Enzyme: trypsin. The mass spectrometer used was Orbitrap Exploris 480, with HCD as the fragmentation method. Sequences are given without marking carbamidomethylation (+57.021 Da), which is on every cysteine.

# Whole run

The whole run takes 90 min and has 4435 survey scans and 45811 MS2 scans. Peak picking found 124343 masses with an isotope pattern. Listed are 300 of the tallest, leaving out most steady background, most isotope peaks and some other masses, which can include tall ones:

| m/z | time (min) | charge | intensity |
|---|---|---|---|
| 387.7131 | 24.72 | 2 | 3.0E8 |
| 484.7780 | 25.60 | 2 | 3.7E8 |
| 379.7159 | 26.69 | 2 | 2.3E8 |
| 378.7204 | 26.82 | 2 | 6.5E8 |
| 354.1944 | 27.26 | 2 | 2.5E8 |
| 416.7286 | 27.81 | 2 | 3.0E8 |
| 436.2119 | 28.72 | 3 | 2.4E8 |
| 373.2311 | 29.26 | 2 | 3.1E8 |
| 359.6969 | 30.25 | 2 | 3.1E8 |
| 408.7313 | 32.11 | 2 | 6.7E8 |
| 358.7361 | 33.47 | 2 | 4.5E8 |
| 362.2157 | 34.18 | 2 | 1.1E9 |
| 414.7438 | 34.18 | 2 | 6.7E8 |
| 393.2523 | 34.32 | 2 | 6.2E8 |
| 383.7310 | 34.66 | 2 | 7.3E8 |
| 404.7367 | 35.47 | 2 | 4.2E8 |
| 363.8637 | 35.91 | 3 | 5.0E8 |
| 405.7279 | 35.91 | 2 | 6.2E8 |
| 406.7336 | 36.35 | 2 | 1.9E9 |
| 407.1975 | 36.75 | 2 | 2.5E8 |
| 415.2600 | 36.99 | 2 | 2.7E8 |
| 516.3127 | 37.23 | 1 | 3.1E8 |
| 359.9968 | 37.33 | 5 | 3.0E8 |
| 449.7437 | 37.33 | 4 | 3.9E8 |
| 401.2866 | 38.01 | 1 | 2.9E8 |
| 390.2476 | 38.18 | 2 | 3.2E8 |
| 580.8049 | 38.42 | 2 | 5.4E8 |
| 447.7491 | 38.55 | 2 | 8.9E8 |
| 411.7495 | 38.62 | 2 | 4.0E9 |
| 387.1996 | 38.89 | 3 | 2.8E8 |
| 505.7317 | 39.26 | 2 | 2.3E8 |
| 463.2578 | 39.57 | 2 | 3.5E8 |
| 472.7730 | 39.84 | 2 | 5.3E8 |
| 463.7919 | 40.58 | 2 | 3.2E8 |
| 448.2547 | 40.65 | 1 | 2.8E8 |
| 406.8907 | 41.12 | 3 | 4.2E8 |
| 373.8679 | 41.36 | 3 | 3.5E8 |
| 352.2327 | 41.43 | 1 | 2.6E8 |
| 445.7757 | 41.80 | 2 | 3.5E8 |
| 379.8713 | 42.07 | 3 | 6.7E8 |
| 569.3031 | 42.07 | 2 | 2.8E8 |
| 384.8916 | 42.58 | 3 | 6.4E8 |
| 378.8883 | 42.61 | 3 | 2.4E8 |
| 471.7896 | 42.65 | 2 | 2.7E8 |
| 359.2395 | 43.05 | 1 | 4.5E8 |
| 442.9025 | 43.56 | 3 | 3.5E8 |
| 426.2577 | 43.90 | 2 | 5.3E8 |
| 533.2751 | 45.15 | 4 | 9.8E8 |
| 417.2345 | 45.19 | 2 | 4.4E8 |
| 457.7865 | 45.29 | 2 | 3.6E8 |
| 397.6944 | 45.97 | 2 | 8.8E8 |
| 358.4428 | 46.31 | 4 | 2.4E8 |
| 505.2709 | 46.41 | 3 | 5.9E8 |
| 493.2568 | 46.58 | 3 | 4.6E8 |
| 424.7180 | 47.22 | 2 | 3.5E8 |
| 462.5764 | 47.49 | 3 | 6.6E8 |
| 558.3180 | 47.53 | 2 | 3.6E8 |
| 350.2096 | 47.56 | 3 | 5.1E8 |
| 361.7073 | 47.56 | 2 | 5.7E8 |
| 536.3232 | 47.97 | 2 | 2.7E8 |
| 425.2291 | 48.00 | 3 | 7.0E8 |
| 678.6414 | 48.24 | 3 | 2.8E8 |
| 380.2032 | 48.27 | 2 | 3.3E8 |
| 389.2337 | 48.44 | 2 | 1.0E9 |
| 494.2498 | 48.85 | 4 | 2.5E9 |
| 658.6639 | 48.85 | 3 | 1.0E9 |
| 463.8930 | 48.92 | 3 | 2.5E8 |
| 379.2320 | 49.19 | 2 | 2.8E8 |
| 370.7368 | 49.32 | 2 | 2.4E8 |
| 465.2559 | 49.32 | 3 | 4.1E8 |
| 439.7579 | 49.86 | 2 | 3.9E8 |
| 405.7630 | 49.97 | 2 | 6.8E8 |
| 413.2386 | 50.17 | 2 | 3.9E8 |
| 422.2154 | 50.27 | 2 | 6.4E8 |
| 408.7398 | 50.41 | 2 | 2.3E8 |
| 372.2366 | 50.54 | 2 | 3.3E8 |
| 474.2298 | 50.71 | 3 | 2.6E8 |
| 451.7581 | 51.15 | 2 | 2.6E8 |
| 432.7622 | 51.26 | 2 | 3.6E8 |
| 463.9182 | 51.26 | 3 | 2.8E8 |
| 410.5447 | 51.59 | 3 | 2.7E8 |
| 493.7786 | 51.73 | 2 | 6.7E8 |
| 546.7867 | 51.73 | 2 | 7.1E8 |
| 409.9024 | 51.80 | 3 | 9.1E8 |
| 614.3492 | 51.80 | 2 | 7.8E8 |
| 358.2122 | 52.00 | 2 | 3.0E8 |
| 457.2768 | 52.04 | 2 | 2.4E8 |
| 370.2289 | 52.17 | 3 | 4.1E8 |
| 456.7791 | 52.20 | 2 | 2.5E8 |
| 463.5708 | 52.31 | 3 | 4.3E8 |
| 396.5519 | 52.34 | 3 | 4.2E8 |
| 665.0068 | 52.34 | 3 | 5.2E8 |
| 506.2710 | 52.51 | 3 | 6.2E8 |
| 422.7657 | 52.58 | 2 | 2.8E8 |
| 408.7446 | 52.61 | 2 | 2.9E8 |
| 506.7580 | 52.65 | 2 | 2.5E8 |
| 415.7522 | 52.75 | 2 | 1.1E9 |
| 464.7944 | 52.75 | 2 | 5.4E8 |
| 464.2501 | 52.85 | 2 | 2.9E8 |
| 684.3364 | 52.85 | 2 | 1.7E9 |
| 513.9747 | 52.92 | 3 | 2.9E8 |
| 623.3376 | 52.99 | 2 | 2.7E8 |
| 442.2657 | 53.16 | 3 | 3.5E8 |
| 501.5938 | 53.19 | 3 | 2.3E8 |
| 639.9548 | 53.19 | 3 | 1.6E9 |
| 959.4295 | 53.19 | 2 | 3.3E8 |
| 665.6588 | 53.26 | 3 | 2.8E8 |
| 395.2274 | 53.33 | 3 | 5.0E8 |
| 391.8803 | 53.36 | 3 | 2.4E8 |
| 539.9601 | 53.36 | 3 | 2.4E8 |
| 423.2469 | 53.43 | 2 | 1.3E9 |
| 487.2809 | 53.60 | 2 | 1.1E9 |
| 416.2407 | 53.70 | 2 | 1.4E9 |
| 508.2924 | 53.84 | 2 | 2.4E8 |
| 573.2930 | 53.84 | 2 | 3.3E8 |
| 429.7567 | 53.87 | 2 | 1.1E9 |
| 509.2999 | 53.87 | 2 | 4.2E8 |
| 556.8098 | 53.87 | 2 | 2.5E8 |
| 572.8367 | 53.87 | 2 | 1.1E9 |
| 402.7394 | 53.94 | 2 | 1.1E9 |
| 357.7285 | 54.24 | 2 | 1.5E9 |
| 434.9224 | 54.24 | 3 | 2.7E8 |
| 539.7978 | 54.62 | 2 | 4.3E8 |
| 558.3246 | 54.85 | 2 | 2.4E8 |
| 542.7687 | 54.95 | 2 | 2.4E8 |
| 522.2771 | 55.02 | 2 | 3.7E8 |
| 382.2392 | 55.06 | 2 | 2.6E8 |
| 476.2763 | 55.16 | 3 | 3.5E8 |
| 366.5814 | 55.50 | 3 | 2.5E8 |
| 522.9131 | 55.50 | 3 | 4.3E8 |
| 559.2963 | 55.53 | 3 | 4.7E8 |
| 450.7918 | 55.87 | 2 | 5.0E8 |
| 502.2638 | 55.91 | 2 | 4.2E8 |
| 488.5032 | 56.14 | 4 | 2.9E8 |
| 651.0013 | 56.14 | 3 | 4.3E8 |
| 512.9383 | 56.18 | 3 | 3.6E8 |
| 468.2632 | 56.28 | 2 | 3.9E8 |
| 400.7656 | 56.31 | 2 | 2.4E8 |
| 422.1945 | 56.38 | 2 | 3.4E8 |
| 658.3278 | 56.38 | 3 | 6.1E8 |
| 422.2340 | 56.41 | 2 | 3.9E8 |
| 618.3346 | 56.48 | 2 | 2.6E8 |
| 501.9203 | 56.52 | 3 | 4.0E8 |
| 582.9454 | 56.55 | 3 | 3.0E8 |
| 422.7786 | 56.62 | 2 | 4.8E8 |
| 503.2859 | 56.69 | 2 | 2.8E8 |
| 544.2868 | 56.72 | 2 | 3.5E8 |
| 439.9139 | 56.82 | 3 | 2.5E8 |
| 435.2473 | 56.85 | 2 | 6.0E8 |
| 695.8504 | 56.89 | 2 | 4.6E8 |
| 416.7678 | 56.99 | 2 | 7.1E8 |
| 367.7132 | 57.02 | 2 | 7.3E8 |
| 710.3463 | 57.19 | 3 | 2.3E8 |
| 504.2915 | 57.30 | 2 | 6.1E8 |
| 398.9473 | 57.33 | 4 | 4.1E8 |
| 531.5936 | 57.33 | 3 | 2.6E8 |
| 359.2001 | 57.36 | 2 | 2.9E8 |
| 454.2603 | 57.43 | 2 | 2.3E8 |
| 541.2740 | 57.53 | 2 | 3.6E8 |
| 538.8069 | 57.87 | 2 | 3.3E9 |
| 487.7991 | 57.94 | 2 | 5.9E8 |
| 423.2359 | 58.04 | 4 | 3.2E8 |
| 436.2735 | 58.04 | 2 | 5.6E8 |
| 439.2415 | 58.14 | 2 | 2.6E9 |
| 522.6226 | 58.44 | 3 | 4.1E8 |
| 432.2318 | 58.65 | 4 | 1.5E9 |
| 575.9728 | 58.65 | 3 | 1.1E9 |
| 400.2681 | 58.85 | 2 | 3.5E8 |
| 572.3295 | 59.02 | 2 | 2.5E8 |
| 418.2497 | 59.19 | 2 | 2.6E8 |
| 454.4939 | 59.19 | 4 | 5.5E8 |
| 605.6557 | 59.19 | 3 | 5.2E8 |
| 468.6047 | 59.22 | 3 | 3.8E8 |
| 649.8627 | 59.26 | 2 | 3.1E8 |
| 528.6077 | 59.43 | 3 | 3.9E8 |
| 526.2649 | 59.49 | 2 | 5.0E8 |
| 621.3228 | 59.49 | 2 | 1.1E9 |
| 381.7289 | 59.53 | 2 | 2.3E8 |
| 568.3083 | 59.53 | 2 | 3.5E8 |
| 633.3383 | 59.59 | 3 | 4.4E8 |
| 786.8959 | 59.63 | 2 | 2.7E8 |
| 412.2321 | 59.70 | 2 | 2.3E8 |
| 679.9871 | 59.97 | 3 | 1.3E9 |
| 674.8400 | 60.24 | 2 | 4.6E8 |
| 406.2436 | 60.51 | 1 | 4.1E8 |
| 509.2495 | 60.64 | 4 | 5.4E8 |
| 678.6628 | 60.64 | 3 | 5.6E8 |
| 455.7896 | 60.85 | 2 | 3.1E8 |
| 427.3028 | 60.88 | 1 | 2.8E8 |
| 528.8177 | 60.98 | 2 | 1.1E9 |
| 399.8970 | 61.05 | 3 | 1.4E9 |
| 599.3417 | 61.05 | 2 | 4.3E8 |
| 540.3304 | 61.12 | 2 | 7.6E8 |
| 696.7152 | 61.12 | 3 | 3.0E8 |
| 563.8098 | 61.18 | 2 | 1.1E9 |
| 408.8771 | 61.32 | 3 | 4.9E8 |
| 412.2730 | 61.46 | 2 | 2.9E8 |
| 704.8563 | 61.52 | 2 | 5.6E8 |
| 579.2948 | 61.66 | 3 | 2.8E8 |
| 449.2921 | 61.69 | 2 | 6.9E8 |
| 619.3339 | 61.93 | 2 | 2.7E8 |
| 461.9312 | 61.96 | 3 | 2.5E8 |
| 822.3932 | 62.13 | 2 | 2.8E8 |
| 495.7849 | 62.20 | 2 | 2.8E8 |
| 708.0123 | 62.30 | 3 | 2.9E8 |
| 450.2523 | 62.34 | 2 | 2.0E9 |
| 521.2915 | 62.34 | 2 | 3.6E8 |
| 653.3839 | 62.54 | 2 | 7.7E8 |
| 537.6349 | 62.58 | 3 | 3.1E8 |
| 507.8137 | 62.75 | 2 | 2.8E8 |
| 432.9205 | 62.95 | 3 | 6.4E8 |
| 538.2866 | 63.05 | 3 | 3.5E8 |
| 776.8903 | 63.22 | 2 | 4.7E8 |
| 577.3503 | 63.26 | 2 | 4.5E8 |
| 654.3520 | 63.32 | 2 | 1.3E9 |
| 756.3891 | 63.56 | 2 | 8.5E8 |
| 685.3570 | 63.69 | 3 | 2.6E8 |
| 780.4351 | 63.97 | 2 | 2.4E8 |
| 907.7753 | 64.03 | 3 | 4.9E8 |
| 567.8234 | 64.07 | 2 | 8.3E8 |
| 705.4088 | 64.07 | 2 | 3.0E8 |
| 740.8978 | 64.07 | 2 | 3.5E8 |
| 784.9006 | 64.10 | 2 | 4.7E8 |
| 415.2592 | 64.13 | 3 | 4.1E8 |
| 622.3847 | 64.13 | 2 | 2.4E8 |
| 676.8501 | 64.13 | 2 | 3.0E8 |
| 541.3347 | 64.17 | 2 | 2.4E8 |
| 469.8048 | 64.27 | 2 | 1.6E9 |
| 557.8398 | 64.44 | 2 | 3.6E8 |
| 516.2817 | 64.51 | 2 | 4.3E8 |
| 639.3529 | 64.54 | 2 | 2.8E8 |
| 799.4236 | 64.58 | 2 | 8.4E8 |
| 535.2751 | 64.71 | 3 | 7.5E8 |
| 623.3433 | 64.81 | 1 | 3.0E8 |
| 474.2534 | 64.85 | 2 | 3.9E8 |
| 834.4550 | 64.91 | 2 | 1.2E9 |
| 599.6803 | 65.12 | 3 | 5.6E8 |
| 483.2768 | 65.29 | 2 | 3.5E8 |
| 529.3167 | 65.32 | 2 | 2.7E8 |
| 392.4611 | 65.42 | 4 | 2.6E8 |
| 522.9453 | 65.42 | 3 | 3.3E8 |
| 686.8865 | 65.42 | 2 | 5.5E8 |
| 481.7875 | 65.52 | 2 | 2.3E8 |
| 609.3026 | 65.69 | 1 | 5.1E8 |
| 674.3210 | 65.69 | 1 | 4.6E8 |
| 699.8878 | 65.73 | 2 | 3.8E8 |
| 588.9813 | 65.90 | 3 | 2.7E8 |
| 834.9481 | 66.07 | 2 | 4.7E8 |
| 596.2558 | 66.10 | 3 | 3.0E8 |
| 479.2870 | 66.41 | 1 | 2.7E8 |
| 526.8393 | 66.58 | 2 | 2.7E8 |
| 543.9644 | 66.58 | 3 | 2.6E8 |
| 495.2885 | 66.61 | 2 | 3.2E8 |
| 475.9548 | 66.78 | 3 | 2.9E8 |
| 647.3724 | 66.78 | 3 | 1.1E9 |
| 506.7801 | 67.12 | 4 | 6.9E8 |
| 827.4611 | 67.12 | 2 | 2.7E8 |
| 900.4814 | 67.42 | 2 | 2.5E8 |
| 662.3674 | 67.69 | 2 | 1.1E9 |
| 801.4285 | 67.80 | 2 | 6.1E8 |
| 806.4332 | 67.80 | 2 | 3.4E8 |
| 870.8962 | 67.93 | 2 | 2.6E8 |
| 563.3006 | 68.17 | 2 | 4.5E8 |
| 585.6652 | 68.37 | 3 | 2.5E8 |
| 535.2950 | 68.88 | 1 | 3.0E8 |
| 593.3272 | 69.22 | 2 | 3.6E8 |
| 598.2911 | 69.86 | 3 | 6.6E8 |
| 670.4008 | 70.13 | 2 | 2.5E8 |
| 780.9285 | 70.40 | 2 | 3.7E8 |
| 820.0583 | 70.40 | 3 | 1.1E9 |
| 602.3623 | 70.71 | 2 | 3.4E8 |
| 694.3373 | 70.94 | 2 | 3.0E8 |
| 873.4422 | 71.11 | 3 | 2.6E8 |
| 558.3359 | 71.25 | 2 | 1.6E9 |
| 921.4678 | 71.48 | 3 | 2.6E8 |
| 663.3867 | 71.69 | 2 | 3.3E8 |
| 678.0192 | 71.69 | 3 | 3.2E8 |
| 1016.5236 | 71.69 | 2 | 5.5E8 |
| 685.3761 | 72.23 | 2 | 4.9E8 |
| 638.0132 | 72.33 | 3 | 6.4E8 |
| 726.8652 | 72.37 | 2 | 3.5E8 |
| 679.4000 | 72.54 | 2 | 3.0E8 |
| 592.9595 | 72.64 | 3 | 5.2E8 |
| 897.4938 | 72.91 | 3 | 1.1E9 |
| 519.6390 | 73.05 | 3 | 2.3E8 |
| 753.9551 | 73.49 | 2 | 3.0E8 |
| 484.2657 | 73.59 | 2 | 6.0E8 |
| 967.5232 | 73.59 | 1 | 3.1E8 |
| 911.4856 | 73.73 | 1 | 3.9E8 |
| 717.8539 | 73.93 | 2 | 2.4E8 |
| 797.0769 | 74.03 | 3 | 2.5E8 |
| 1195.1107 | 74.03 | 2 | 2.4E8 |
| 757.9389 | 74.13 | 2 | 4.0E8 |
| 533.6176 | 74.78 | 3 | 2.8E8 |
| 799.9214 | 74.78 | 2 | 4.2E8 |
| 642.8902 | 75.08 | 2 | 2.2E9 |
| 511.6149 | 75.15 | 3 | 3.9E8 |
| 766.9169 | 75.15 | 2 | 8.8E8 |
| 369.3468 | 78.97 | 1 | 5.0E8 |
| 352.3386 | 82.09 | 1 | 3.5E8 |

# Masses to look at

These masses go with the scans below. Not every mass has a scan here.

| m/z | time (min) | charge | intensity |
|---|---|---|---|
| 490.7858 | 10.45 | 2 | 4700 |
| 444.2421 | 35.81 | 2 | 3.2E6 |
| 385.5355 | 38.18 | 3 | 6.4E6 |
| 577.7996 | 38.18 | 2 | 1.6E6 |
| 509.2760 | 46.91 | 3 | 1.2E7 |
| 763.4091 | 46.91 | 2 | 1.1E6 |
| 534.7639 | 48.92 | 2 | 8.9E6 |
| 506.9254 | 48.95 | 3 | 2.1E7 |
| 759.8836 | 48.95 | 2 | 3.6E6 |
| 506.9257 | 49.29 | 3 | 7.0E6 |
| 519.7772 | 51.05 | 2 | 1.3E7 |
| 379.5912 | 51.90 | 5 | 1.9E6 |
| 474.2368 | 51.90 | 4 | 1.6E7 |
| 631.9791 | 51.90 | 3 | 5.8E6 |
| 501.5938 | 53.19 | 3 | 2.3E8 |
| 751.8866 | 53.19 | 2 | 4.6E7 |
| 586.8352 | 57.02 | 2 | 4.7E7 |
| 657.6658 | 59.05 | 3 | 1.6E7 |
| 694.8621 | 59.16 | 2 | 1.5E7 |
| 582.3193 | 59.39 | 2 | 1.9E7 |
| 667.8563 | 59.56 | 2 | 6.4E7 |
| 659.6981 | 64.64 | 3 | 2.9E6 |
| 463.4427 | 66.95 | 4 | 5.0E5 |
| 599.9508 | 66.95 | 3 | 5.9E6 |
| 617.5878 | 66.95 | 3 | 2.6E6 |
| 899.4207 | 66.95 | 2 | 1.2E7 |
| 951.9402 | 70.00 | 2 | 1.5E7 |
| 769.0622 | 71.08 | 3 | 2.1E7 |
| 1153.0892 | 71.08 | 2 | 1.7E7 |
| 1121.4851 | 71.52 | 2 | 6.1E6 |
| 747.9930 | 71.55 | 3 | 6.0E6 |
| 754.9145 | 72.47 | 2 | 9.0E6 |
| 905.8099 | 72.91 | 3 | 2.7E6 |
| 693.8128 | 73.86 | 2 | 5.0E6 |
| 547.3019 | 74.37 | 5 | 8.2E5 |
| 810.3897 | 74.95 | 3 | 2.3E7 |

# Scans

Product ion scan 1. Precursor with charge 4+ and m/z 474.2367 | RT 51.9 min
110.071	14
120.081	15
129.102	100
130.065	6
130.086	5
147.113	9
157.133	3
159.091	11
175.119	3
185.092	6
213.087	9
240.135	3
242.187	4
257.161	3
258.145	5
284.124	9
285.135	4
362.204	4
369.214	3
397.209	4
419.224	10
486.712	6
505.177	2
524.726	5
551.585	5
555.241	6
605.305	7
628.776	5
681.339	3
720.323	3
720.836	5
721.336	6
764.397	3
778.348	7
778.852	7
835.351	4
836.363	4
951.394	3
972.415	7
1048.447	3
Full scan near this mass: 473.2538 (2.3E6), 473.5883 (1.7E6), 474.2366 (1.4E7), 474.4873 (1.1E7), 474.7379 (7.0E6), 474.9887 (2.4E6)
Best hit: LKPDALFHHDDWGSQK - near certain, 99%
Assignments:
immonium H	110.071
immonium F	120.081
y1-H2O	129.102
y1-NH3	130.086
y1	147.113
immonium W	159.091
int(PD-CO)	185.092
int(PD)	213.087
b2	242.187
y2-H2O	257.161
y2-NH3	258.145
int(PDA)	284.124
int(FH)	285.135
y3	362.204
int(PDAL)	397.209
y4	419.224
y8²⁺	486.712
int(HHDD)	505.177
y14³⁺	551.585
y9²⁺	555.241
y5	605.305
y10²⁺	628.776
int(PDALFH)	681.339
y6	720.323
y12²⁺	720.836
y12²⁺ 13C	721.336
y13²⁺	778.348
y13²⁺ 13C	778.852
y7	835.351
y8	972.415

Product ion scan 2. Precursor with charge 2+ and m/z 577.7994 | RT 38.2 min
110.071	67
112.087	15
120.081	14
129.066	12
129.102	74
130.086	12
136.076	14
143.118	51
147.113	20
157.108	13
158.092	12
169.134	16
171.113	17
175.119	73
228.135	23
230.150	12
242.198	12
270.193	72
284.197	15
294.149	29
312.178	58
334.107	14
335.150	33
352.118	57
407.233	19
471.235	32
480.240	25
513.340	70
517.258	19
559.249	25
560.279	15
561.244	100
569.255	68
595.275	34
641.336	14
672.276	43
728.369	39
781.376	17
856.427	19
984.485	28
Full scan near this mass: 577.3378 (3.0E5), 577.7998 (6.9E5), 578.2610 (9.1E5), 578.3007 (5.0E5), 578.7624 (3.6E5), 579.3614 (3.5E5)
Best hit: GIGAQSTLDHR - near certain, 99%
Assignments:
immonium H	110.071
immonium R-NH3	112.087
a2	143.118
y1-H2O	157.108
y1-NH3	158.092
b2	171.113
y1	175.119
b3	228.135
y2	312.178
y5	641.336
y6	728.369
y7	856.427
y9	984.485

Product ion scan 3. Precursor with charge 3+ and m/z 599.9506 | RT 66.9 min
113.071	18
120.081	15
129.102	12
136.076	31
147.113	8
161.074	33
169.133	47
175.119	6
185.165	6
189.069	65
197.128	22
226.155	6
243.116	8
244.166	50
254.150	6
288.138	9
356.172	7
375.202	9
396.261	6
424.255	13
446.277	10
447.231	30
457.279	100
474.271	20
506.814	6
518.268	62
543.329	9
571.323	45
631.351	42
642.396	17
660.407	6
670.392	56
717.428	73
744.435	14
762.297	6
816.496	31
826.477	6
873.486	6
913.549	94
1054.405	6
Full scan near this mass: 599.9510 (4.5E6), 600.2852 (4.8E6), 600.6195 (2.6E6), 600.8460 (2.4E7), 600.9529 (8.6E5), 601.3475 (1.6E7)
Best hit: LSDEDMAYEILASQGR - very likely, 90%
Assignments:
immonium Y	136.076
y1	175.119
y4	447.231
y5	518.268
y6	631.351
y7	744.435
b7	762.297
y8	873.486
b9	1054.405

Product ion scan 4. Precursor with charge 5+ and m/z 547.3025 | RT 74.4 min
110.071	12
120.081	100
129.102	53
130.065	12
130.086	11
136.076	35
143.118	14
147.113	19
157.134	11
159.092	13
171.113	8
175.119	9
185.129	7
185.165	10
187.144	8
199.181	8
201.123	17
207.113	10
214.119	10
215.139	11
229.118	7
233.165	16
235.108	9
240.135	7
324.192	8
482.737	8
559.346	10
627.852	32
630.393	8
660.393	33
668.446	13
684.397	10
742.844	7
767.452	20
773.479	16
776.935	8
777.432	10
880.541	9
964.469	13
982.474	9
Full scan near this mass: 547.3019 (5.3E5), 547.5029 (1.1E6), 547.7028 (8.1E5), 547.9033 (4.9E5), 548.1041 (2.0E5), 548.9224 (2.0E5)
Best hit: VSGGLHGVGMSVVNALSTWLHVEVRK - very likely, 90%
Assignments:
immonium H	110.071
y1-H2O	129.102
y1-NH3	130.086
y1	147.113
immonium W	159.092
int(GVG)	214.119
b11-H2O²⁺	482.737
y10²⁺	627.852
y5	630.393
y11²⁺	684.397
y6	767.452
y13²⁺	776.935
y13²⁺ 13C	777.432
y7	880.541
b11-H2O	964.469
b11	982.474

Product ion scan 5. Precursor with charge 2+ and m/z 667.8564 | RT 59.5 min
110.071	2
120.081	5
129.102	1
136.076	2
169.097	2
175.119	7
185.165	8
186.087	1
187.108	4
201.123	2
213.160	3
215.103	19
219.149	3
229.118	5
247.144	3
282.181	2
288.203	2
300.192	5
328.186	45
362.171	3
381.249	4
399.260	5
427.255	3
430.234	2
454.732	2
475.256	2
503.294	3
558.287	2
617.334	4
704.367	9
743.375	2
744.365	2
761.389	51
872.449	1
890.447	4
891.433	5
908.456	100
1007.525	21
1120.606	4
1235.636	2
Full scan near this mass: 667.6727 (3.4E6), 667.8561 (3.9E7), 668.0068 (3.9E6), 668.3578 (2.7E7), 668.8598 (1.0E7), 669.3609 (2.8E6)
Best hit: VDLVFGSNSQLR - near certain, 99%
Assignments:
immonium F	120.081
y1	175.119
int(LV-CO)	185.165
a2	187.108
int(DL-CO)	201.123
int(LV)	213.160
b2	215.103
int(VF-CO)	219.149
int(DL)	229.118
int(VF)	247.144
y2	288.203
a3	300.192
b3	328.186
a4	399.260
b4	427.255
y8²⁺	454.732
int(DLVF)	475.256
y4	503.294
y5	617.334
y6	704.367
y7-H2O	743.375
y7-NH3	744.365
y7	761.389
y8-H2O	890.447
y8-NH3	891.433
y8	908.456
y9	1007.525
y10	1120.606
y11	1235.636

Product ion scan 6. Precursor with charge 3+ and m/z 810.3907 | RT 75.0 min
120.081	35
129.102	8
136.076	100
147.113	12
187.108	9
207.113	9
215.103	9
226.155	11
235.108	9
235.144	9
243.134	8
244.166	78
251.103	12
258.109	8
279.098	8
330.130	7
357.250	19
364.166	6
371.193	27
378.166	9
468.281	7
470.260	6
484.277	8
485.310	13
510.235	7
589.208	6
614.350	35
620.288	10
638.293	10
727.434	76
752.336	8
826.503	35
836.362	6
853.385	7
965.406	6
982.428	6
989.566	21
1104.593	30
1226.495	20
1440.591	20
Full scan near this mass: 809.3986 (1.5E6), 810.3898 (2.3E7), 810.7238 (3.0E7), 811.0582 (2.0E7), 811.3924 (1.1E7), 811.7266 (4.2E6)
Best hit: FSFGAQNTEEDVDYVLEQLPK - near certain, 99%
Assignments:
immonium F	120.081
y1-H2O	129.102
immonium Y	136.076
y1	147.113
int(DV-CO)	187.108
a2	207.113
int(DV)	215.103
y2-H2O	226.155
b2	235.108
int(LE)	243.134
y2	244.166
int(DY-CO)	251.103
int(EQ)	258.109
int(DY)	279.098
int(DVD)	330.130
y3	357.250
b3-H2O	364.166
int(LEQ)	371.193
int(VDY)	378.166
y4-NH3	468.281
int(VLEQ)	470.260
int(LEQL)	484.277
y4	485.310
b5	510.235
y5	614.350
b6-H2O	620.288
b6	638.293
y6	727.434
b7	752.336
y7	826.503
b8-NH3	836.362
b8	853.385
b9-NH3	965.406
b9	982.428
y8	989.566
y9	1104.593
b11	1226.495
b13	1440.591

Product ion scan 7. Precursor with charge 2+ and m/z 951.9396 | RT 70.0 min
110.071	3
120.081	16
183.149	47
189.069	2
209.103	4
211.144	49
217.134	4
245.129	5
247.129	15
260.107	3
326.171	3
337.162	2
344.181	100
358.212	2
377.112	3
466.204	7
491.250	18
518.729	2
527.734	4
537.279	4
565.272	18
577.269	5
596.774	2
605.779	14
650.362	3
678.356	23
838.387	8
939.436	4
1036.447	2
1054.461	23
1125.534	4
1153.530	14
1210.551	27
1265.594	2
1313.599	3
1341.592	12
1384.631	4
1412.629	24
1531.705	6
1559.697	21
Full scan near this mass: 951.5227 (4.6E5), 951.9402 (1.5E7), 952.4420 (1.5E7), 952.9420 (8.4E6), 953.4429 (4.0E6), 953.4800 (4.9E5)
Best hit: none found

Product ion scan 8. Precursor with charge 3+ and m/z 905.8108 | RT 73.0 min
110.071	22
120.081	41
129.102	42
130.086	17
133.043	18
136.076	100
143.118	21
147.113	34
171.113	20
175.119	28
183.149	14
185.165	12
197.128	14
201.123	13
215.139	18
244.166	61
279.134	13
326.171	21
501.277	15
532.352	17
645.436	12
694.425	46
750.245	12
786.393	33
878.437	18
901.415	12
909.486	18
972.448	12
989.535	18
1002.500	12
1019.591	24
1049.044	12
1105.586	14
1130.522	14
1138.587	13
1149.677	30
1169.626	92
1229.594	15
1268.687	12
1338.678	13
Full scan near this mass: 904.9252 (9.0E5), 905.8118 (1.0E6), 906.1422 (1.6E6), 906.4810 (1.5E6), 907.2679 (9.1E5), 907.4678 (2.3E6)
Best hit: DRIPVLPIDVCVAETQGQLGYMIK - very likely, 90%
Assignments:
y1-H2O	129.102
y1-NH3	130.086
immonium C(cam)	133.043
immonium Y	136.076
y1	147.113
int(PID)	326.171
b6	694.425
y8	909.486
y18-H2O²⁺	1002.500
b9	1019.591
y10	1138.587
y12	1338.678

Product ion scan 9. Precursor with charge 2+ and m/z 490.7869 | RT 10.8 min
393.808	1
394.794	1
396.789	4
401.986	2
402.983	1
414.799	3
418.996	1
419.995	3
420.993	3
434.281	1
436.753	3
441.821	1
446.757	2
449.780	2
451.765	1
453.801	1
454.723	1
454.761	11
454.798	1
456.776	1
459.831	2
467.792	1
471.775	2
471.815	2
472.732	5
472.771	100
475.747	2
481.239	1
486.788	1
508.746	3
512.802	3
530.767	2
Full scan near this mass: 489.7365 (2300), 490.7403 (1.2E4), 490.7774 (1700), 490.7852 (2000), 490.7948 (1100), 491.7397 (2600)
Best hit: no reliable match

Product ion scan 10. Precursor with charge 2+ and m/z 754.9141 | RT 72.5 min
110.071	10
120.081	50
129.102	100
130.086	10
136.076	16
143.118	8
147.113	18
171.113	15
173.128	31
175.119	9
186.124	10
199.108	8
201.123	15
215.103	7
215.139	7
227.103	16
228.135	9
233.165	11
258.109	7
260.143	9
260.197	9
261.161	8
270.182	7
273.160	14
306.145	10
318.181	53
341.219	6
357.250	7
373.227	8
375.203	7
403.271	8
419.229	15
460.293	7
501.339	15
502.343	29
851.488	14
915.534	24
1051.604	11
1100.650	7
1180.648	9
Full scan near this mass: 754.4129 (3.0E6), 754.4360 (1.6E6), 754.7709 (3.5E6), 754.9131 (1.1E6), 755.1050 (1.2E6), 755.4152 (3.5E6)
Best hit: SLQESLSYLDLLK - near certain, 99%
Assignments:
y1-H2O	129.102
y1-NH3	130.086
immonium Y	136.076
y1	147.113
a2	173.128
b2	201.123
y2	260.197
y7	851.488
y9	1051.604
y10	1180.648

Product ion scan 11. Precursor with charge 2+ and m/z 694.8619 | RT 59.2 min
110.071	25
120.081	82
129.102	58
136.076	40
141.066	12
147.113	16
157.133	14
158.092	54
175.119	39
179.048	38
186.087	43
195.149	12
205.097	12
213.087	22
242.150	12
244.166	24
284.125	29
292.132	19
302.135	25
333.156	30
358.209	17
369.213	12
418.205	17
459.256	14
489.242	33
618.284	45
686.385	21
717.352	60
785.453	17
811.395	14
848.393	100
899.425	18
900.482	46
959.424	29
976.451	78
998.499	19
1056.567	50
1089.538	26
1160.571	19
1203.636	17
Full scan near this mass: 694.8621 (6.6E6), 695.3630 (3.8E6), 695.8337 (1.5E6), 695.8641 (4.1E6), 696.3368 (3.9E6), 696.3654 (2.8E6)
Best hit: NAFGVDVNLTNPK - near certain, 99%
Assignments:
immonium F	120.081
y1-H2O	129.102
y1	147.113
a2	158.092
b2	186.087
y2	244.166
b3	333.156
y3	358.209
y4	459.256
b5	489.242
y6	686.385
y7	785.453
y8	900.482
y10	1056.567
y11	1203.636

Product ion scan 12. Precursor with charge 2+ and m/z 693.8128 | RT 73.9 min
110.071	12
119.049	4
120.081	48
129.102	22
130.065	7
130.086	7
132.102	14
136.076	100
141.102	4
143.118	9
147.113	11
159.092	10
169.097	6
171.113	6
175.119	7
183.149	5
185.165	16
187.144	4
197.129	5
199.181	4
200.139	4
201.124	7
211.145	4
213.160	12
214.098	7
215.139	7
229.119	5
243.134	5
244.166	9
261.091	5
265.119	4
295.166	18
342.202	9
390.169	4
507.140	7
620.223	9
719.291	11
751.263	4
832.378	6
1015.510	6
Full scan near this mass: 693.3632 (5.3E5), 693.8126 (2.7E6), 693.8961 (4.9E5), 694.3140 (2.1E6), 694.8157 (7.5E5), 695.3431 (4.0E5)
Best hit: no peptide assigned

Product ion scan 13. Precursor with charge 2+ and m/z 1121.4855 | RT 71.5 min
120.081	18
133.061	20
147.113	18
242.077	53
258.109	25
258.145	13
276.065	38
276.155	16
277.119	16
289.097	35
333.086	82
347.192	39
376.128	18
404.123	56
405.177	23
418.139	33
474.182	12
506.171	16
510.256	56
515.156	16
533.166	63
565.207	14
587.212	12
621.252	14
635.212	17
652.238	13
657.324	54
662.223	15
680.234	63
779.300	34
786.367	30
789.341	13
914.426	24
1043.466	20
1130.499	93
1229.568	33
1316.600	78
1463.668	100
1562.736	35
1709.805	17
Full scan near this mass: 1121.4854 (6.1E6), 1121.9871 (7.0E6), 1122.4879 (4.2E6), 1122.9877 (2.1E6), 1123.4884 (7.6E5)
Best hit: DCGAEFVFSVSEQEFYAEK - near certain, 99%
Assignments:
immonium F	120.081
y1	147.113
int(EQ)	258.109
y2-H2O	258.145
b2	276.065
y2	276.155
int(EF)	277.119
int(CGA)	289.097
b3	333.086
y3	347.192
a4	376.128
b4	404.123
int(QEF)	405.177
int(CGAE)	418.139
int(SEQE)	474.182
y4	510.256
b5-H2O	515.156
b5	533.166
a6	652.238
y5	657.324
b6-H2O	662.223
b6	680.234
b7	779.300
y6	786.367
y7	914.426
y8	1043.466
y9	1130.499
y10	1229.568
y11	1316.600
y12	1463.668
y13	1562.736
y14	1709.805

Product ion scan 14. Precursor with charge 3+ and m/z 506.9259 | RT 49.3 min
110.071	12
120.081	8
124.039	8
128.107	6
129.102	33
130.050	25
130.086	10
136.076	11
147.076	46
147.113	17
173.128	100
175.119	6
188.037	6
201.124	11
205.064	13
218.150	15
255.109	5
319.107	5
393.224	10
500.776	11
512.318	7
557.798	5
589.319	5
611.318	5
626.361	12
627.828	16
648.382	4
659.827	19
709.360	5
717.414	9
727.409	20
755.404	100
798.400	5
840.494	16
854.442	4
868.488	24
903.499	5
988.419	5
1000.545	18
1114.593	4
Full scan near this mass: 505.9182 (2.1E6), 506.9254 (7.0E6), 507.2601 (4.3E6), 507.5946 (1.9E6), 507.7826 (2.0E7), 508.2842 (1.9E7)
Best hit: TVGM[Oxidation]NPWKEEIAK - near certain, 99%
Assignments:
y1-H2O	129.102
y1-NH3	130.086
y1	147.113
a2	173.128
b2	201.124
y2	218.150
int(GM[Oxidation]N)	319.107
y8²⁺	500.776
y9²⁺	557.798
y5	589.319
y11-CH4SO²⁺	627.828
y11²⁺	659.827
y12²⁺	709.360
y6	717.414
y7	903.499
y8	1000.545
y9	1114.593

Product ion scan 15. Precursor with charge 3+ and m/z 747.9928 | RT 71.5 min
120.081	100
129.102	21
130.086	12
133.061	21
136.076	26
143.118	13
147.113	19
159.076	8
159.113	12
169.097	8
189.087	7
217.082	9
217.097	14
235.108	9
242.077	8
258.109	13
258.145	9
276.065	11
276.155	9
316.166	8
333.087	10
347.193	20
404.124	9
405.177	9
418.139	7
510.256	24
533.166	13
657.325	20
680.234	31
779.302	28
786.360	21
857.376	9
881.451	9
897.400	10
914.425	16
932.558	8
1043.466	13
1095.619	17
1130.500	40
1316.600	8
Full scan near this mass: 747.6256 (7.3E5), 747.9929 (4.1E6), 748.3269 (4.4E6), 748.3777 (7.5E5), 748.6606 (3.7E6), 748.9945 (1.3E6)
The same neutral mass as scan 13, in a different charge state and at about the same time. Recurring here: scan 13's y3, y4, y5, y6, y7, y8, y9 and y11.
Best hit: DCGAEFVFSVSEQEFYAEK - near certain, 99%
Assignments:
immonium F	120.081
y1-H2O	129.102
y1-NH3	130.086
immonium Y	136.076
y1	147.113
int(SE-CO)	189.087
int(SE)	217.082
int(FS-H2O)	217.097
int(FS)	235.108
int(EQ)	258.109
y2-H2O	258.145
b2	276.065
y2	276.155
b3	333.087
y3	347.193
b4	404.124
int(QEF)	405.177
int(CGAE)	418.139
y4	510.256
b5	533.166
y5	657.325
b6	680.234
b7	779.302
y6	786.360
y7-NH3	897.400
y7	914.425
y8	1043.466
y9	1130.500
y11	1316.600

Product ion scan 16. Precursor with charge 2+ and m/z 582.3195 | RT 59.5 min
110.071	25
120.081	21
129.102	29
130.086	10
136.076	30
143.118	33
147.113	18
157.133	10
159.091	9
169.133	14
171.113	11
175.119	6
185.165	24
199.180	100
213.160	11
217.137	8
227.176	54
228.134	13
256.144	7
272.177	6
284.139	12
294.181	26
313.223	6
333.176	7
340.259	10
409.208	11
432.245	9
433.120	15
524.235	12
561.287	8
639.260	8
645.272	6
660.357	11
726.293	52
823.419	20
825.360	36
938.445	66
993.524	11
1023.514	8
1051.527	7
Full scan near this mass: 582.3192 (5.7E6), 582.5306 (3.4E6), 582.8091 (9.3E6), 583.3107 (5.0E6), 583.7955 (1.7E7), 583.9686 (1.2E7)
Best hit: GLGLYVEVGEK - near certain, 99%
Assignments:
y1-H2O	129.102
y1-NH3	130.086
immonium Y	136.076
a2	143.118
y1	147.113
b2	171.113
b3	228.134
y3	333.176
y4	432.245
y5	561.287
y6	660.357
y7	823.419
y9	993.524
Probably co-isolated: IILVSDDDFK (2+), giving b2 227.176, y2 294.181, b3 340.259, y3 409.208, y4 524.235, y5 639.260, y6 726.293, y7 825.360, y8 938.445, y9 1051.527

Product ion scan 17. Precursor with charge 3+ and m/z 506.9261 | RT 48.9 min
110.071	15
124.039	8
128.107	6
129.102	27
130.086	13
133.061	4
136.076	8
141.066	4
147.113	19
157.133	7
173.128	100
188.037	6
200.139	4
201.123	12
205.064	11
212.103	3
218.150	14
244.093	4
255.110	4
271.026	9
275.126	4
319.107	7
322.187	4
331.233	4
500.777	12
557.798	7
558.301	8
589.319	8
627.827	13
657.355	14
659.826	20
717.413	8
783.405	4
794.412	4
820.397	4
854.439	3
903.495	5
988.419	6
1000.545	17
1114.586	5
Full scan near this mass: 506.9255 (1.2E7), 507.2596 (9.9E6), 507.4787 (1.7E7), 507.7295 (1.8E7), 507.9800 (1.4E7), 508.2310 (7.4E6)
Same precursor as scan 14 and at about the same time. Shared peaks include that scan's y5, y6, y7, y8, y8²⁺, y9, y9²⁺ and y11²⁺.
Best hit: TVGM[Oxidation]NPWKEEIAK - near certain, 99%
Assignments:
y1-H2O	129.102
y1-NH3	130.086
y1	147.113
a2	173.128
y2-H2O	200.139
b2	201.123
int(GM[Oxidation])	205.064
int(NP)	212.103
y2	218.150
int(GM[Oxidation]N)	319.107
y3	331.233
y8²⁺	500.777
y9²⁺	557.798
y9²⁺ 13C	558.301
y5	589.319
y11-CH4SO²⁺	627.827
y11²⁺	659.826
y6	717.413
int(PWKEEI)	783.405
y7	903.495
y8	1000.545
y9	1114.586

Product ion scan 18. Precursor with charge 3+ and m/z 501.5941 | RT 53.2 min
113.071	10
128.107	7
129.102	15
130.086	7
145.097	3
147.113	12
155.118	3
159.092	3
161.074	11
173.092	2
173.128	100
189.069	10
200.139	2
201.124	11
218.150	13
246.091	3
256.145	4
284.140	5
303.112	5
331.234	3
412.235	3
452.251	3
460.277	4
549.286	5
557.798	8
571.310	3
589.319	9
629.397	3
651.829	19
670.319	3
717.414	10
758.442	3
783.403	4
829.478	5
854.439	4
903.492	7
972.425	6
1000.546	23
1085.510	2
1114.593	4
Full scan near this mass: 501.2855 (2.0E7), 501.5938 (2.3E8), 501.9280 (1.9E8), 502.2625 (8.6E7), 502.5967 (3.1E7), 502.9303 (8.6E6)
Relative to scan 14, this peptide measures about 16.00 Da lighter. Shared peaks include that scan's y1, y2, y5, y6, y7, y8, y9 and y9²⁺. Shifted by that mass, divided by the ion's charge: scan 14's y11²⁺ to 651.829.
Best hit: TVGMNPWKEEIAK - near certain, 99%
Assignments:
y1-H2O	129.102
y1-NH3	130.086
y1	147.113
immonium W	159.092
int(GM-CO)	161.074
a2	173.128
int(GM)	189.069
y2-H2O	200.139
b2	201.124
y2	218.150
int(MN)	246.091
int(PW-CO)	256.145
int(PW)	284.140
int(GMN)	303.112
y3	331.234
int(PWK)	412.235
y7²⁺	452.251
y4	460.277
y9-NH3²⁺	549.286
y9²⁺	557.798
y5-H2O	571.310
y5	589.319
y11²⁺	651.829
b12-NH3²⁺	670.319
y6	717.414
int(PWKEEI)	783.403
y7	903.492
y8	1000.546
y9	1114.593

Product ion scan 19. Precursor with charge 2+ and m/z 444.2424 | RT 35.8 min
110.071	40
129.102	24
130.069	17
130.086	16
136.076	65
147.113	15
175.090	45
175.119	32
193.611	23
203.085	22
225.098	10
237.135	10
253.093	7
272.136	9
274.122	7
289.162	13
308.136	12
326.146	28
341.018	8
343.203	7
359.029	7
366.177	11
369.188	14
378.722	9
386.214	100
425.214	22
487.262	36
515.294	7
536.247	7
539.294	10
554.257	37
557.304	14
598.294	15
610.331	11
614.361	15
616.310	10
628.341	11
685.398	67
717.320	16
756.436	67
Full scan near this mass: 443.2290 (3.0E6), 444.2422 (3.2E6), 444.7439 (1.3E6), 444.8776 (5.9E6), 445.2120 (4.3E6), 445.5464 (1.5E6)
Best hit: MAAVRPDK - near certain, 99%
Assignments:
y1-H2O	129.102
y1-NH3	130.086
y1	147.113
a2	175.090
b2	203.085
b3	274.122
y6²⁺	343.203
int(RPD)	369.188
y7²⁺	378.722
y4	515.294
y5	614.361
y6	685.398
y7	756.436

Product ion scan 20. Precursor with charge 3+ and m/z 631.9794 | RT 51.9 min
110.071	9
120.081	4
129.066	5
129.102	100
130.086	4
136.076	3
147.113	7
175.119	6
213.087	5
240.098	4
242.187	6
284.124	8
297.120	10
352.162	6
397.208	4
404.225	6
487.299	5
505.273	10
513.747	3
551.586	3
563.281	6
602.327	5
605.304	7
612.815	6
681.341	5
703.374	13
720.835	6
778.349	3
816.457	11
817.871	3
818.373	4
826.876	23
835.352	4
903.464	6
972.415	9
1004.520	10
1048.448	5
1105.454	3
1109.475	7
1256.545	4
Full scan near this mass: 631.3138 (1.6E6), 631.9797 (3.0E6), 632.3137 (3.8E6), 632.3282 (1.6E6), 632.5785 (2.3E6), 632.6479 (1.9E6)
Same neutral mass as scan 1, in a different charge state and at about the same time. The peaks in common include that scan's b2, y1, y5, y7, y8, y12²⁺, y13²⁺ and y14³⁺.
Best hit: LKPDALFHHDDWGSQK - near certain, 99%
Assignments:
immonium H	110.071
immonium F	120.081
y1-H2O	129.102
y1-NH3	130.086
y1	147.113
b2	242.187
int(PDA)	284.124
int(PDAL)	397.208
y14³⁺	551.586
y5	605.304
y12²⁺	720.835
y13²⁺	778.349
y14-H2O²⁺	817.871
y14-H2O²⁺ 13C	818.373
y14²⁺	826.876
y7	835.352
y8	972.415
y9	1109.475
y10	1256.545

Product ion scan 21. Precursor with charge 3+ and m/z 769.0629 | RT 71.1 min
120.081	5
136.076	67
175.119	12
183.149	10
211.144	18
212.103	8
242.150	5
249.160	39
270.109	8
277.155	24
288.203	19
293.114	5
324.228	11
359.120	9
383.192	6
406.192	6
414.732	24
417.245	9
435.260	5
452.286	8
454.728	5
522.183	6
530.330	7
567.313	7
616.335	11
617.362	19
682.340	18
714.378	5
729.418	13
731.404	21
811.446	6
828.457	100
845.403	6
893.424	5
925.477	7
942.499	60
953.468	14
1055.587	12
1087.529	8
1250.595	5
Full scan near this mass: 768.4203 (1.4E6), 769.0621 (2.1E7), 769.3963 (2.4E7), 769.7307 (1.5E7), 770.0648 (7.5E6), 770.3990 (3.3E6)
Best hit: LYEPLIQDDYINPNSLEIR - near certain, 99%
Assignments:
immonium Y	136.076
y1	175.119
int(PL-CO)	183.149
int(PL)	211.144
int(NP)	212.103
int(IQ)	242.150
a2	249.160
b2	277.155
y2	288.203
int(YE)	293.114
int(PLI)	324.228
int(QDD)	359.120
y7²⁺	414.732
y3	417.245
int(PLIQ)	452.286
int(QDDY)	522.183
y4	530.330
int(PLIQD)	567.313
b5	616.335
y5	617.362
int(PLIQDD)	682.340
y6-NH3	714.378
b6	729.418
y6	731.404
y7	828.457
y8-NH3	925.477
y8	942.499
y9	1055.587
b9	1087.529
b10	1250.595

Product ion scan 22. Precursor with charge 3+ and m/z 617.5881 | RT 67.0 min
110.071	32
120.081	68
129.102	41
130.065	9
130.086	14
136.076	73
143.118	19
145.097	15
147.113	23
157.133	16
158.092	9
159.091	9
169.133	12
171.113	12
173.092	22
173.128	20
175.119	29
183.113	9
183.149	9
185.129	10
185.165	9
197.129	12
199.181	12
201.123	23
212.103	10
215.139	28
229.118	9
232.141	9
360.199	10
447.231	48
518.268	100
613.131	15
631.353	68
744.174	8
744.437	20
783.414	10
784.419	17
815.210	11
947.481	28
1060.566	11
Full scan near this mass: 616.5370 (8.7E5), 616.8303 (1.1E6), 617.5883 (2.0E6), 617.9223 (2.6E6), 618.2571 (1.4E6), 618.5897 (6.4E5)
Against scan 3, this peptide measures about 52.91 Da heavier. Recurring here: that scan's y1, y4, y5, y6 and y7. Moved by the same mass: that scan's b7 to 815.210.
Best hit: LSDEDMAYEILASQGR plus an iron(III) ion in place of three protons (+52.911 Da), site not determined - very likely, 90%
Assignments:
immonium Y	136.076
int(LA-CO)	157.133
y1-NH3	158.092
a2	173.128
y1	175.119
b2-H2O	183.113
int(LA)	185.129
b2	201.123
y2	232.141
y3	360.199
y4	447.231
y5	518.268
b5	613.131
y6	631.353
b6	744.174
y7	744.437
b7	815.210

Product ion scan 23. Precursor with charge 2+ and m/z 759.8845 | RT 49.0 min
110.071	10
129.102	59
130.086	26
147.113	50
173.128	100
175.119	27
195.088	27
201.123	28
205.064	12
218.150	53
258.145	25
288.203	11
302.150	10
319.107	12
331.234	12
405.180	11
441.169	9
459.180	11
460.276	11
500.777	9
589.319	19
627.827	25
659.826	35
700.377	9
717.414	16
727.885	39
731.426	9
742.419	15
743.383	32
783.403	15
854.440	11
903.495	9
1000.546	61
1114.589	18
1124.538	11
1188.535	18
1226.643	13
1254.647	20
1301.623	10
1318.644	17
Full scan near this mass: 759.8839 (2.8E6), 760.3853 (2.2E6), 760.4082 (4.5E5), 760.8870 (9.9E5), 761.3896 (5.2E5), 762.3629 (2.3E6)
Same neutral mass as scan 14, in a different charge state and at about the same time. Shared peaks include scan 14's y2, y5, y6, y7, y8, y8²⁺, y9 and y11²⁺.
Best hit: TVGM[Oxidation]NPWKEEIAK - near certain, 99%
Assignments:
y1-H2O	129.102
y1-NH3	130.086
y1	147.113
a2	173.128
b2	201.123
int(GM[Oxidation])	205.064
y2	218.150
b3	258.145
int(GM[Oxidation]N)	319.107
y3	331.234
b4	405.180
y4	460.276
y8²⁺	500.777
y5	589.319
y11-CH4SO²⁺	627.827
y11²⁺	659.826
y6	717.414
prec-CH4SO²⁺	727.885
int(PWKEEI)	783.403
y7	903.495
y8	1000.546
y9	1114.589
b10-CH4SO	1124.538
b10	1188.535
y11-CH4SO	1254.647
b11	1301.623
y11	1318.644

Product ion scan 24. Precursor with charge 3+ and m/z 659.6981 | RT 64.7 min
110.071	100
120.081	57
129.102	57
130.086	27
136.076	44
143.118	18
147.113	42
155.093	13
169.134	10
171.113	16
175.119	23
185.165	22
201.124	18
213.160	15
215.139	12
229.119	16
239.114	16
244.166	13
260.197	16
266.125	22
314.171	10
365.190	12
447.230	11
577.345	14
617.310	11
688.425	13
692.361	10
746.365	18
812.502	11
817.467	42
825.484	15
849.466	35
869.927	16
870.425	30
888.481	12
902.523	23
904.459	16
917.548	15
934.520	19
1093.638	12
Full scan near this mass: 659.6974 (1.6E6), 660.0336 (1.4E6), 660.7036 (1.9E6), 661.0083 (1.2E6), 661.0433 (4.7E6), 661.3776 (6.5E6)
Best hit: HQVLVFADEIHSDLILK - near certain, 99%
Assignments:
immonium H	110.071
immonium F	120.081
y1-H2O	129.102
y1-NH3	130.086
y1	147.113
y2	260.197
b2	266.125
b3	365.190
b8-NH3²⁺	447.230
b5	577.345
y6	688.425
y12-NH3²⁺	692.361
b13²⁺	746.365
y7	825.484

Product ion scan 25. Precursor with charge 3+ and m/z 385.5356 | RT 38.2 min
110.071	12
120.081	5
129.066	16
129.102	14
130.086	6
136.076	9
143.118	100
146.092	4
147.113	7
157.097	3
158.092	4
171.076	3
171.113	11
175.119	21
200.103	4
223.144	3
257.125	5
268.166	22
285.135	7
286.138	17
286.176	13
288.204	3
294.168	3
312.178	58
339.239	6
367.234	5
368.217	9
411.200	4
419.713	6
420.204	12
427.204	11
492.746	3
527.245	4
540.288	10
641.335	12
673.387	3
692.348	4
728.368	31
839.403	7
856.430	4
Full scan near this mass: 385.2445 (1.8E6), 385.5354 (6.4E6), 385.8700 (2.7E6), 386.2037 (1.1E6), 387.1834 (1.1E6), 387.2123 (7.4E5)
The same neutral mass as scan 2, in a different charge state and at about the same time. Shared peaks include scan 2's b2, y1, y2, y5, y6 and y7.
Best hit: GIGAQSTLDHR - near certain, 99%
Assignments:
immonium H	110.071
int(GA)	129.066
a2	143.118
y1-NH3	158.092
b2	171.113
y1	175.119
int(AQ)	200.103
int(GAQ)	257.125
y2-H2O	294.168
y2	312.178
y7-H2O²⁺	419.713
y7-NH3²⁺	420.204
y3	427.204
y9²⁺	492.746
y4	540.288
y5	641.335
y6	728.368
y7-NH3	839.403
y7	856.430

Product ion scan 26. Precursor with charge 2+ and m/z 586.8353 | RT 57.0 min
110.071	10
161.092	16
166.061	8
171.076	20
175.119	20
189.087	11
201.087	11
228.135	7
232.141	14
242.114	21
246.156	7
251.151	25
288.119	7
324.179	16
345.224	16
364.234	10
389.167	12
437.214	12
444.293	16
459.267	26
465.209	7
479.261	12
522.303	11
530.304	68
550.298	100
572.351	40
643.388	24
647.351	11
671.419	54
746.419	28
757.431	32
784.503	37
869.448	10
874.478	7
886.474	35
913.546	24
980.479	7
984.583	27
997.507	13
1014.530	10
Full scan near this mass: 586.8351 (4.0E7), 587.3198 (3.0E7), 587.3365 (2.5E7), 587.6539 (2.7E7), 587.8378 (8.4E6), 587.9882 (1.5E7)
Best hit: TSAELVQVIGR - near certain, 99%
Assignments:
a2	161.092
b2-H2O	171.076
y1	175.119
b2	189.087
y2	232.141
b3-H2O	242.114
int(SAE)	288.119
y3	345.224
b4	389.167
y4	444.293
y5	572.351
y6	671.419
y7	784.503
y8	913.546
y9	984.583
Probably co-isolated: IHLDAPVQENLANVAR (3+), giving y2 246.156, b2 251.151, b3 364.234, y4 459.267, b4 479.261, y5 530.304, b5 550.298, y6 643.388, b6 647.351, b7 746.419, y7 757.431, b8 874.478, y8 886.474, y9 1014.530

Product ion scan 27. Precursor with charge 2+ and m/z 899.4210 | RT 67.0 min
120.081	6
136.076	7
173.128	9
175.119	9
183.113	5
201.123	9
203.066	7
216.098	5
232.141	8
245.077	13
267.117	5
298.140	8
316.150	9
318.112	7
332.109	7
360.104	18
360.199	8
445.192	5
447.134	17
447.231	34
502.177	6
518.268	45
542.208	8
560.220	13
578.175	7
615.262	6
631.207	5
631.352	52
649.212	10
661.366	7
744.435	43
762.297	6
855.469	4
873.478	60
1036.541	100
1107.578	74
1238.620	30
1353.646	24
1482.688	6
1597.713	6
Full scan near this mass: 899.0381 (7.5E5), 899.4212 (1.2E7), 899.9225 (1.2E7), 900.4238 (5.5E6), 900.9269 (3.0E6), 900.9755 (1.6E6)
The same neutral mass as scan 3, in a different charge state and at about the same time. Shared peaks include that scan's b7, y1, y4, y5, y6, y7 and y8.
Best hit: LSDEDMAYEILASQGR - near certain, 99%
Assignments:
immonium Y	136.076
a2	173.128
y1	175.119
b2-H2O	183.113
b2	201.123
int(SD)	203.066
int(SQ)	216.098
y2	232.141
int(DE)	245.077
b3-H2O	298.140
b3	316.150
int(DMA)	318.112
int(SDE)	332.109
int(DED)	360.104
y3	360.199
b4	445.192
int(SDED)	447.134
y4	447.231
y5	518.268
b5-H2O	542.208
b5	560.220
y6	631.352
y7	744.435
b7	762.297
y8-H2O	855.469
y8	873.478
y9	1036.541
y10	1107.578
y11	1238.620
y12	1353.646
y13	1482.688
y14	1597.713

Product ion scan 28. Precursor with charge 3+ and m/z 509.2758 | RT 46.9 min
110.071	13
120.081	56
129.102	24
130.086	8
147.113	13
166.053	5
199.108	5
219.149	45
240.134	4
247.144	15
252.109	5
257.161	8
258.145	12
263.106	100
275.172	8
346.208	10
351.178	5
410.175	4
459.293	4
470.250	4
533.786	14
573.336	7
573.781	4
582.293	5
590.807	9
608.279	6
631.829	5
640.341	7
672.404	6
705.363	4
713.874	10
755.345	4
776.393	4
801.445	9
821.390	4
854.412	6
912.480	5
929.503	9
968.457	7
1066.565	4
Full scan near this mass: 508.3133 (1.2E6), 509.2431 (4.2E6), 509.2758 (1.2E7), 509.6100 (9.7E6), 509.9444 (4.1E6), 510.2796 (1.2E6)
Best hit: VFVNHQEVNLAQK - near certain, 99%
Assignments:
immonium H	110.071
immonium F	120.081
y1-H2O	129.102
y1-NH3	130.086
y1	147.113
a2	219.149
b2	247.144
int(NH)	252.109
y2-H2O	257.161
y2-NH3	258.145
y2	275.172
b3	346.208
int(VNH)	351.178
y4	459.293
y9²⁺	533.786
y5	573.336
b10-NH3²⁺	582.293
b10²⁺	590.807
y11-NH3²⁺	631.829
y11²⁺	640.341
y6	672.404
y12-NH3²⁺	705.363
y12²⁺	713.874
y7	801.445
b7	854.412
y8-NH3	912.480
y8	929.503
y9	1066.565

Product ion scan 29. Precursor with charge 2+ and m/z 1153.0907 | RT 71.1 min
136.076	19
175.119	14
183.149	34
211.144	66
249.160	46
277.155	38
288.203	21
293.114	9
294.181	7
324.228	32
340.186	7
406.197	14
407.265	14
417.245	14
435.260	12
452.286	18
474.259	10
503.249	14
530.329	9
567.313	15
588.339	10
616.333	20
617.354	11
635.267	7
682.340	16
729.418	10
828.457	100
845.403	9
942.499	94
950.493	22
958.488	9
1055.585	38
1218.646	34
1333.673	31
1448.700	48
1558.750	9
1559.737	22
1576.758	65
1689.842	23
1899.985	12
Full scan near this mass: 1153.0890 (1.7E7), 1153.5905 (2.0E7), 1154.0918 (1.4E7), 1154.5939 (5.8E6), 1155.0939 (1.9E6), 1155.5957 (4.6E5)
Same neutral mass as scan 21, at another charge and at about the same time. The peaks in common include that scan's b6, y1, y2, y3, y4, y7, y8 and y9.
Best hit: LYEPLIQDDYINPNSLEIR - near certain, 99%
Assignments:
immonium Y	136.076
y1	175.119
int(PL-CO)	183.149
int(PL)	211.144
a2	249.160
b2	277.155
y2	288.203
int(YE)	293.114
int(PLI)	324.228
int(EPL)	340.186
b3	406.197
y3	417.245
int(PLIQ)	452.286
b4	503.249
y4	530.329
int(PLIQD)	567.313
a5	588.339
b5	616.333
int(PLIQDD)	682.340
b6	729.418
y7	828.457
y8	942.499
y16²⁺	950.493
y9	1055.585
y10	1218.646
y11	1333.673
y12	1448.700
y13-H2O	1558.750
y13-NH3	1559.737
y13	1576.758
y14	1689.842
y16	1899.985

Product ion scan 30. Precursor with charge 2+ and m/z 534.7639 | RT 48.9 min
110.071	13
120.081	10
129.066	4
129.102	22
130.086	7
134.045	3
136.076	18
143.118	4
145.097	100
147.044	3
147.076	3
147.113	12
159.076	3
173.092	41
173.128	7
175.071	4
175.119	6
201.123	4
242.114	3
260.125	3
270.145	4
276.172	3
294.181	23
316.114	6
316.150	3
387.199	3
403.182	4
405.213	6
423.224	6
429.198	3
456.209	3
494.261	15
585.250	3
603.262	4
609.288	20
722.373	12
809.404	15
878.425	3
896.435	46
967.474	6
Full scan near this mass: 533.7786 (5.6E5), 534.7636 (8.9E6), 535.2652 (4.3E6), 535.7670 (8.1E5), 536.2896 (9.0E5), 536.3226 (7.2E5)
Best hit: TASSLDAEFK - near certain, 99%
Assignments:
immonium F	120.081
y1-H2O	129.102
y1-NH3	130.086
a2	145.097
int(SS-CO)	147.076
y1	147.113
int(AS)	159.076
b2	173.092
int(SL-CO)	173.128
int(SS)	175.071
int(SL)	201.123
b3-H2O	242.114
b3	260.125
y2-H2O	276.172
y2	294.181
int(DAE)	316.114
int(SLD)	316.150
int(SSLD)	403.182
y3-H2O	405.213
y3	423.224
int(LDAE)	429.198
y4	494.261
y5	609.288
y6	722.373
y7	809.404
y8-H2O	878.425
y8	896.435
y9	967.474

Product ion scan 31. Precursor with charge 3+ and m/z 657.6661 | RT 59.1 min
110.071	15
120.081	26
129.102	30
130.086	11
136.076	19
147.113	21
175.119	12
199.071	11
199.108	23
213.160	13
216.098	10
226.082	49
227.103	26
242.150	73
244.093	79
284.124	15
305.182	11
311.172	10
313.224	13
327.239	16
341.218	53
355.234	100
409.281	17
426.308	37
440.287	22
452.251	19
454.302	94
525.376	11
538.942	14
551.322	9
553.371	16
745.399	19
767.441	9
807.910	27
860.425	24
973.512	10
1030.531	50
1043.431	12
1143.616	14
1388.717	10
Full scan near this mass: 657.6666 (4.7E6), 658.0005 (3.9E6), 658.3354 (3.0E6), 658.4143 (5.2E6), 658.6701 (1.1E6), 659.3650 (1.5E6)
Best hit: ENLPEGSTLGLDGHVFSAK - near certain, 99%
Assignments:
immonium H	110.071
immonium F	120.081
y1-H2O	129.102
y1-NH3	130.086
y1	147.113
a2	216.098
b2-H2O	226.082
b2	244.093
int(PEG)	284.124
y3	305.182
y4	452.251
y16³⁺	538.942
y5	551.322
y7	745.399
y16²⁺	807.910
y8	860.425
y9	973.512
y10	1030.531
y11	1143.616
y14	1388.717

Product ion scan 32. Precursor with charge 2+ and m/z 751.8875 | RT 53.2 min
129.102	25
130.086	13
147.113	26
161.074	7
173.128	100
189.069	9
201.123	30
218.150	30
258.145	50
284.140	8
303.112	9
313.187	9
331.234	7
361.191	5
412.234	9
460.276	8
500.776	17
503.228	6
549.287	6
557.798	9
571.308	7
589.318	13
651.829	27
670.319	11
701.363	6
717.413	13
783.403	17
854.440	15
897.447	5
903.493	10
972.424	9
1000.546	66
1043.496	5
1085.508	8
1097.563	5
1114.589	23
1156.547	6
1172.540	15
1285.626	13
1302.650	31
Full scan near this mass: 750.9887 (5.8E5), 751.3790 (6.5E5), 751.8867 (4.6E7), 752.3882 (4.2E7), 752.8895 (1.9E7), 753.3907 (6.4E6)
Same neutral mass as scan 18, at another charge and at about the same time. The peaks in common include that scan's y4, y5, y6, y7, y8, y9, y9²⁺ and y11²⁺.
Best hit: TVGMNPWKEEIAK - near certain, 99%
Assignments:
y1-H2O	129.102
y1-NH3	130.086
y1	147.113
int(GM-CO)	161.074
a2	173.128
int(GM)	189.069
b2	201.123
y2	218.150
b3	258.145
int(PW)	284.140
int(GMN)	303.112
y3	331.234
int(PWK)	412.234
y4	460.276
y8²⁺	500.776
b5	503.228
y9-NH3²⁺	549.287
y9²⁺	557.798
y5-H2O	571.308
y5	589.318
y11²⁺	651.829
b12-NH3²⁺	670.319
y12²⁺	701.363
y6	717.413
int(PWKEEI)	783.403
y7	903.493
y8	1000.546
b9	1043.496
y9-NH3	1097.563
y9	1114.589
b10	1172.540
b11	1285.626
y11	1302.650

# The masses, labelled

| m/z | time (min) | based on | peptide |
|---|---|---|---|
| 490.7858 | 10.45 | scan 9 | unlabelled |
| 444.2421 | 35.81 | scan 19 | MAAVRPDK |
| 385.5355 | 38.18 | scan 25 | GIGAQSTLDHR |
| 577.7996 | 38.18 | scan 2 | GIGAQSTLDHR |
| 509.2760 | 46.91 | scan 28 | VFVNHQEVNLAQK |
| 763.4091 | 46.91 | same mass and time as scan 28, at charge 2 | VFVNHQEVNLAQK |
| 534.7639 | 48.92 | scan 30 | TASSLDAEFK |
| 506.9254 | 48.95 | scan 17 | TVGM[Oxidation]NPWKEEIAK |
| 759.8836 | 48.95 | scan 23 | TVGM[Oxidation]NPWKEEIAK |
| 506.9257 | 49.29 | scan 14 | TVGM[Oxidation]NPWKEEIAK |
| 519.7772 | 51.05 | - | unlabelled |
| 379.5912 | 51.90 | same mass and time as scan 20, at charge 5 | LKPDALFHHDDWGSQK |
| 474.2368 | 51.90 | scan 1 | LKPDALFHHDDWGSQK |
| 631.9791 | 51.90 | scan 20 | LKPDALFHHDDWGSQK |
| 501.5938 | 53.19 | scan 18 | TVGMNPWKEEIAK |
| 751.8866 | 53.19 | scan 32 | TVGMNPWKEEIAK |
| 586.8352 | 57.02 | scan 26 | TSAELVQVIGR |
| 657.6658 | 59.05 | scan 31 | ENLPEGSTLGLDGHVFSAK |
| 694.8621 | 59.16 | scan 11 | NAFGVDVNLTNPK |
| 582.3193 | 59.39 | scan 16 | GLGLYVEVGEK |
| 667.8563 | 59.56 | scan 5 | VDLVFGSNSQLR |
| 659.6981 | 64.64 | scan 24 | HQVLVFADEIHSDLILK |
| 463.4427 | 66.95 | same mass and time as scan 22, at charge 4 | LSDEDMAYEILASQGR and an iron(III) ion in place of three protons (+52.911 Da), position not fixed by the fragments |
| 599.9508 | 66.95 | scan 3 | LSDEDMAYEILASQGR |
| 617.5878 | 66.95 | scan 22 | LSDEDMAYEILASQGR with an iron(III) ion in place of three protons (+52.911 Da) (unlocalised) |
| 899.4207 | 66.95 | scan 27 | LSDEDMAYEILASQGR |
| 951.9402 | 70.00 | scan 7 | unlabelled |
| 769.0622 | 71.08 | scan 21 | LYEPLIQDDYINPNSLEIR |
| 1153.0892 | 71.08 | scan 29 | LYEPLIQDDYINPNSLEIR |
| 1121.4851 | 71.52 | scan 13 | DCGAEFVFSVSEQEFYAEK |
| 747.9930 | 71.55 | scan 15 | DCGAEFVFSVSEQEFYAEK |
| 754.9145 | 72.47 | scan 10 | SLQESLSYLDLLK |
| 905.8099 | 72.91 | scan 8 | DRIPVLPIDVCVAETQGQLGYMIK |
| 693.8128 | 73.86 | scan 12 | unlabelled |
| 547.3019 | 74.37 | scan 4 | VSGGLHGVGMSVVNALSTWLHVEVRK |
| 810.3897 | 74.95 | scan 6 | FSFGAQNTEEDVDYVLEQLPK |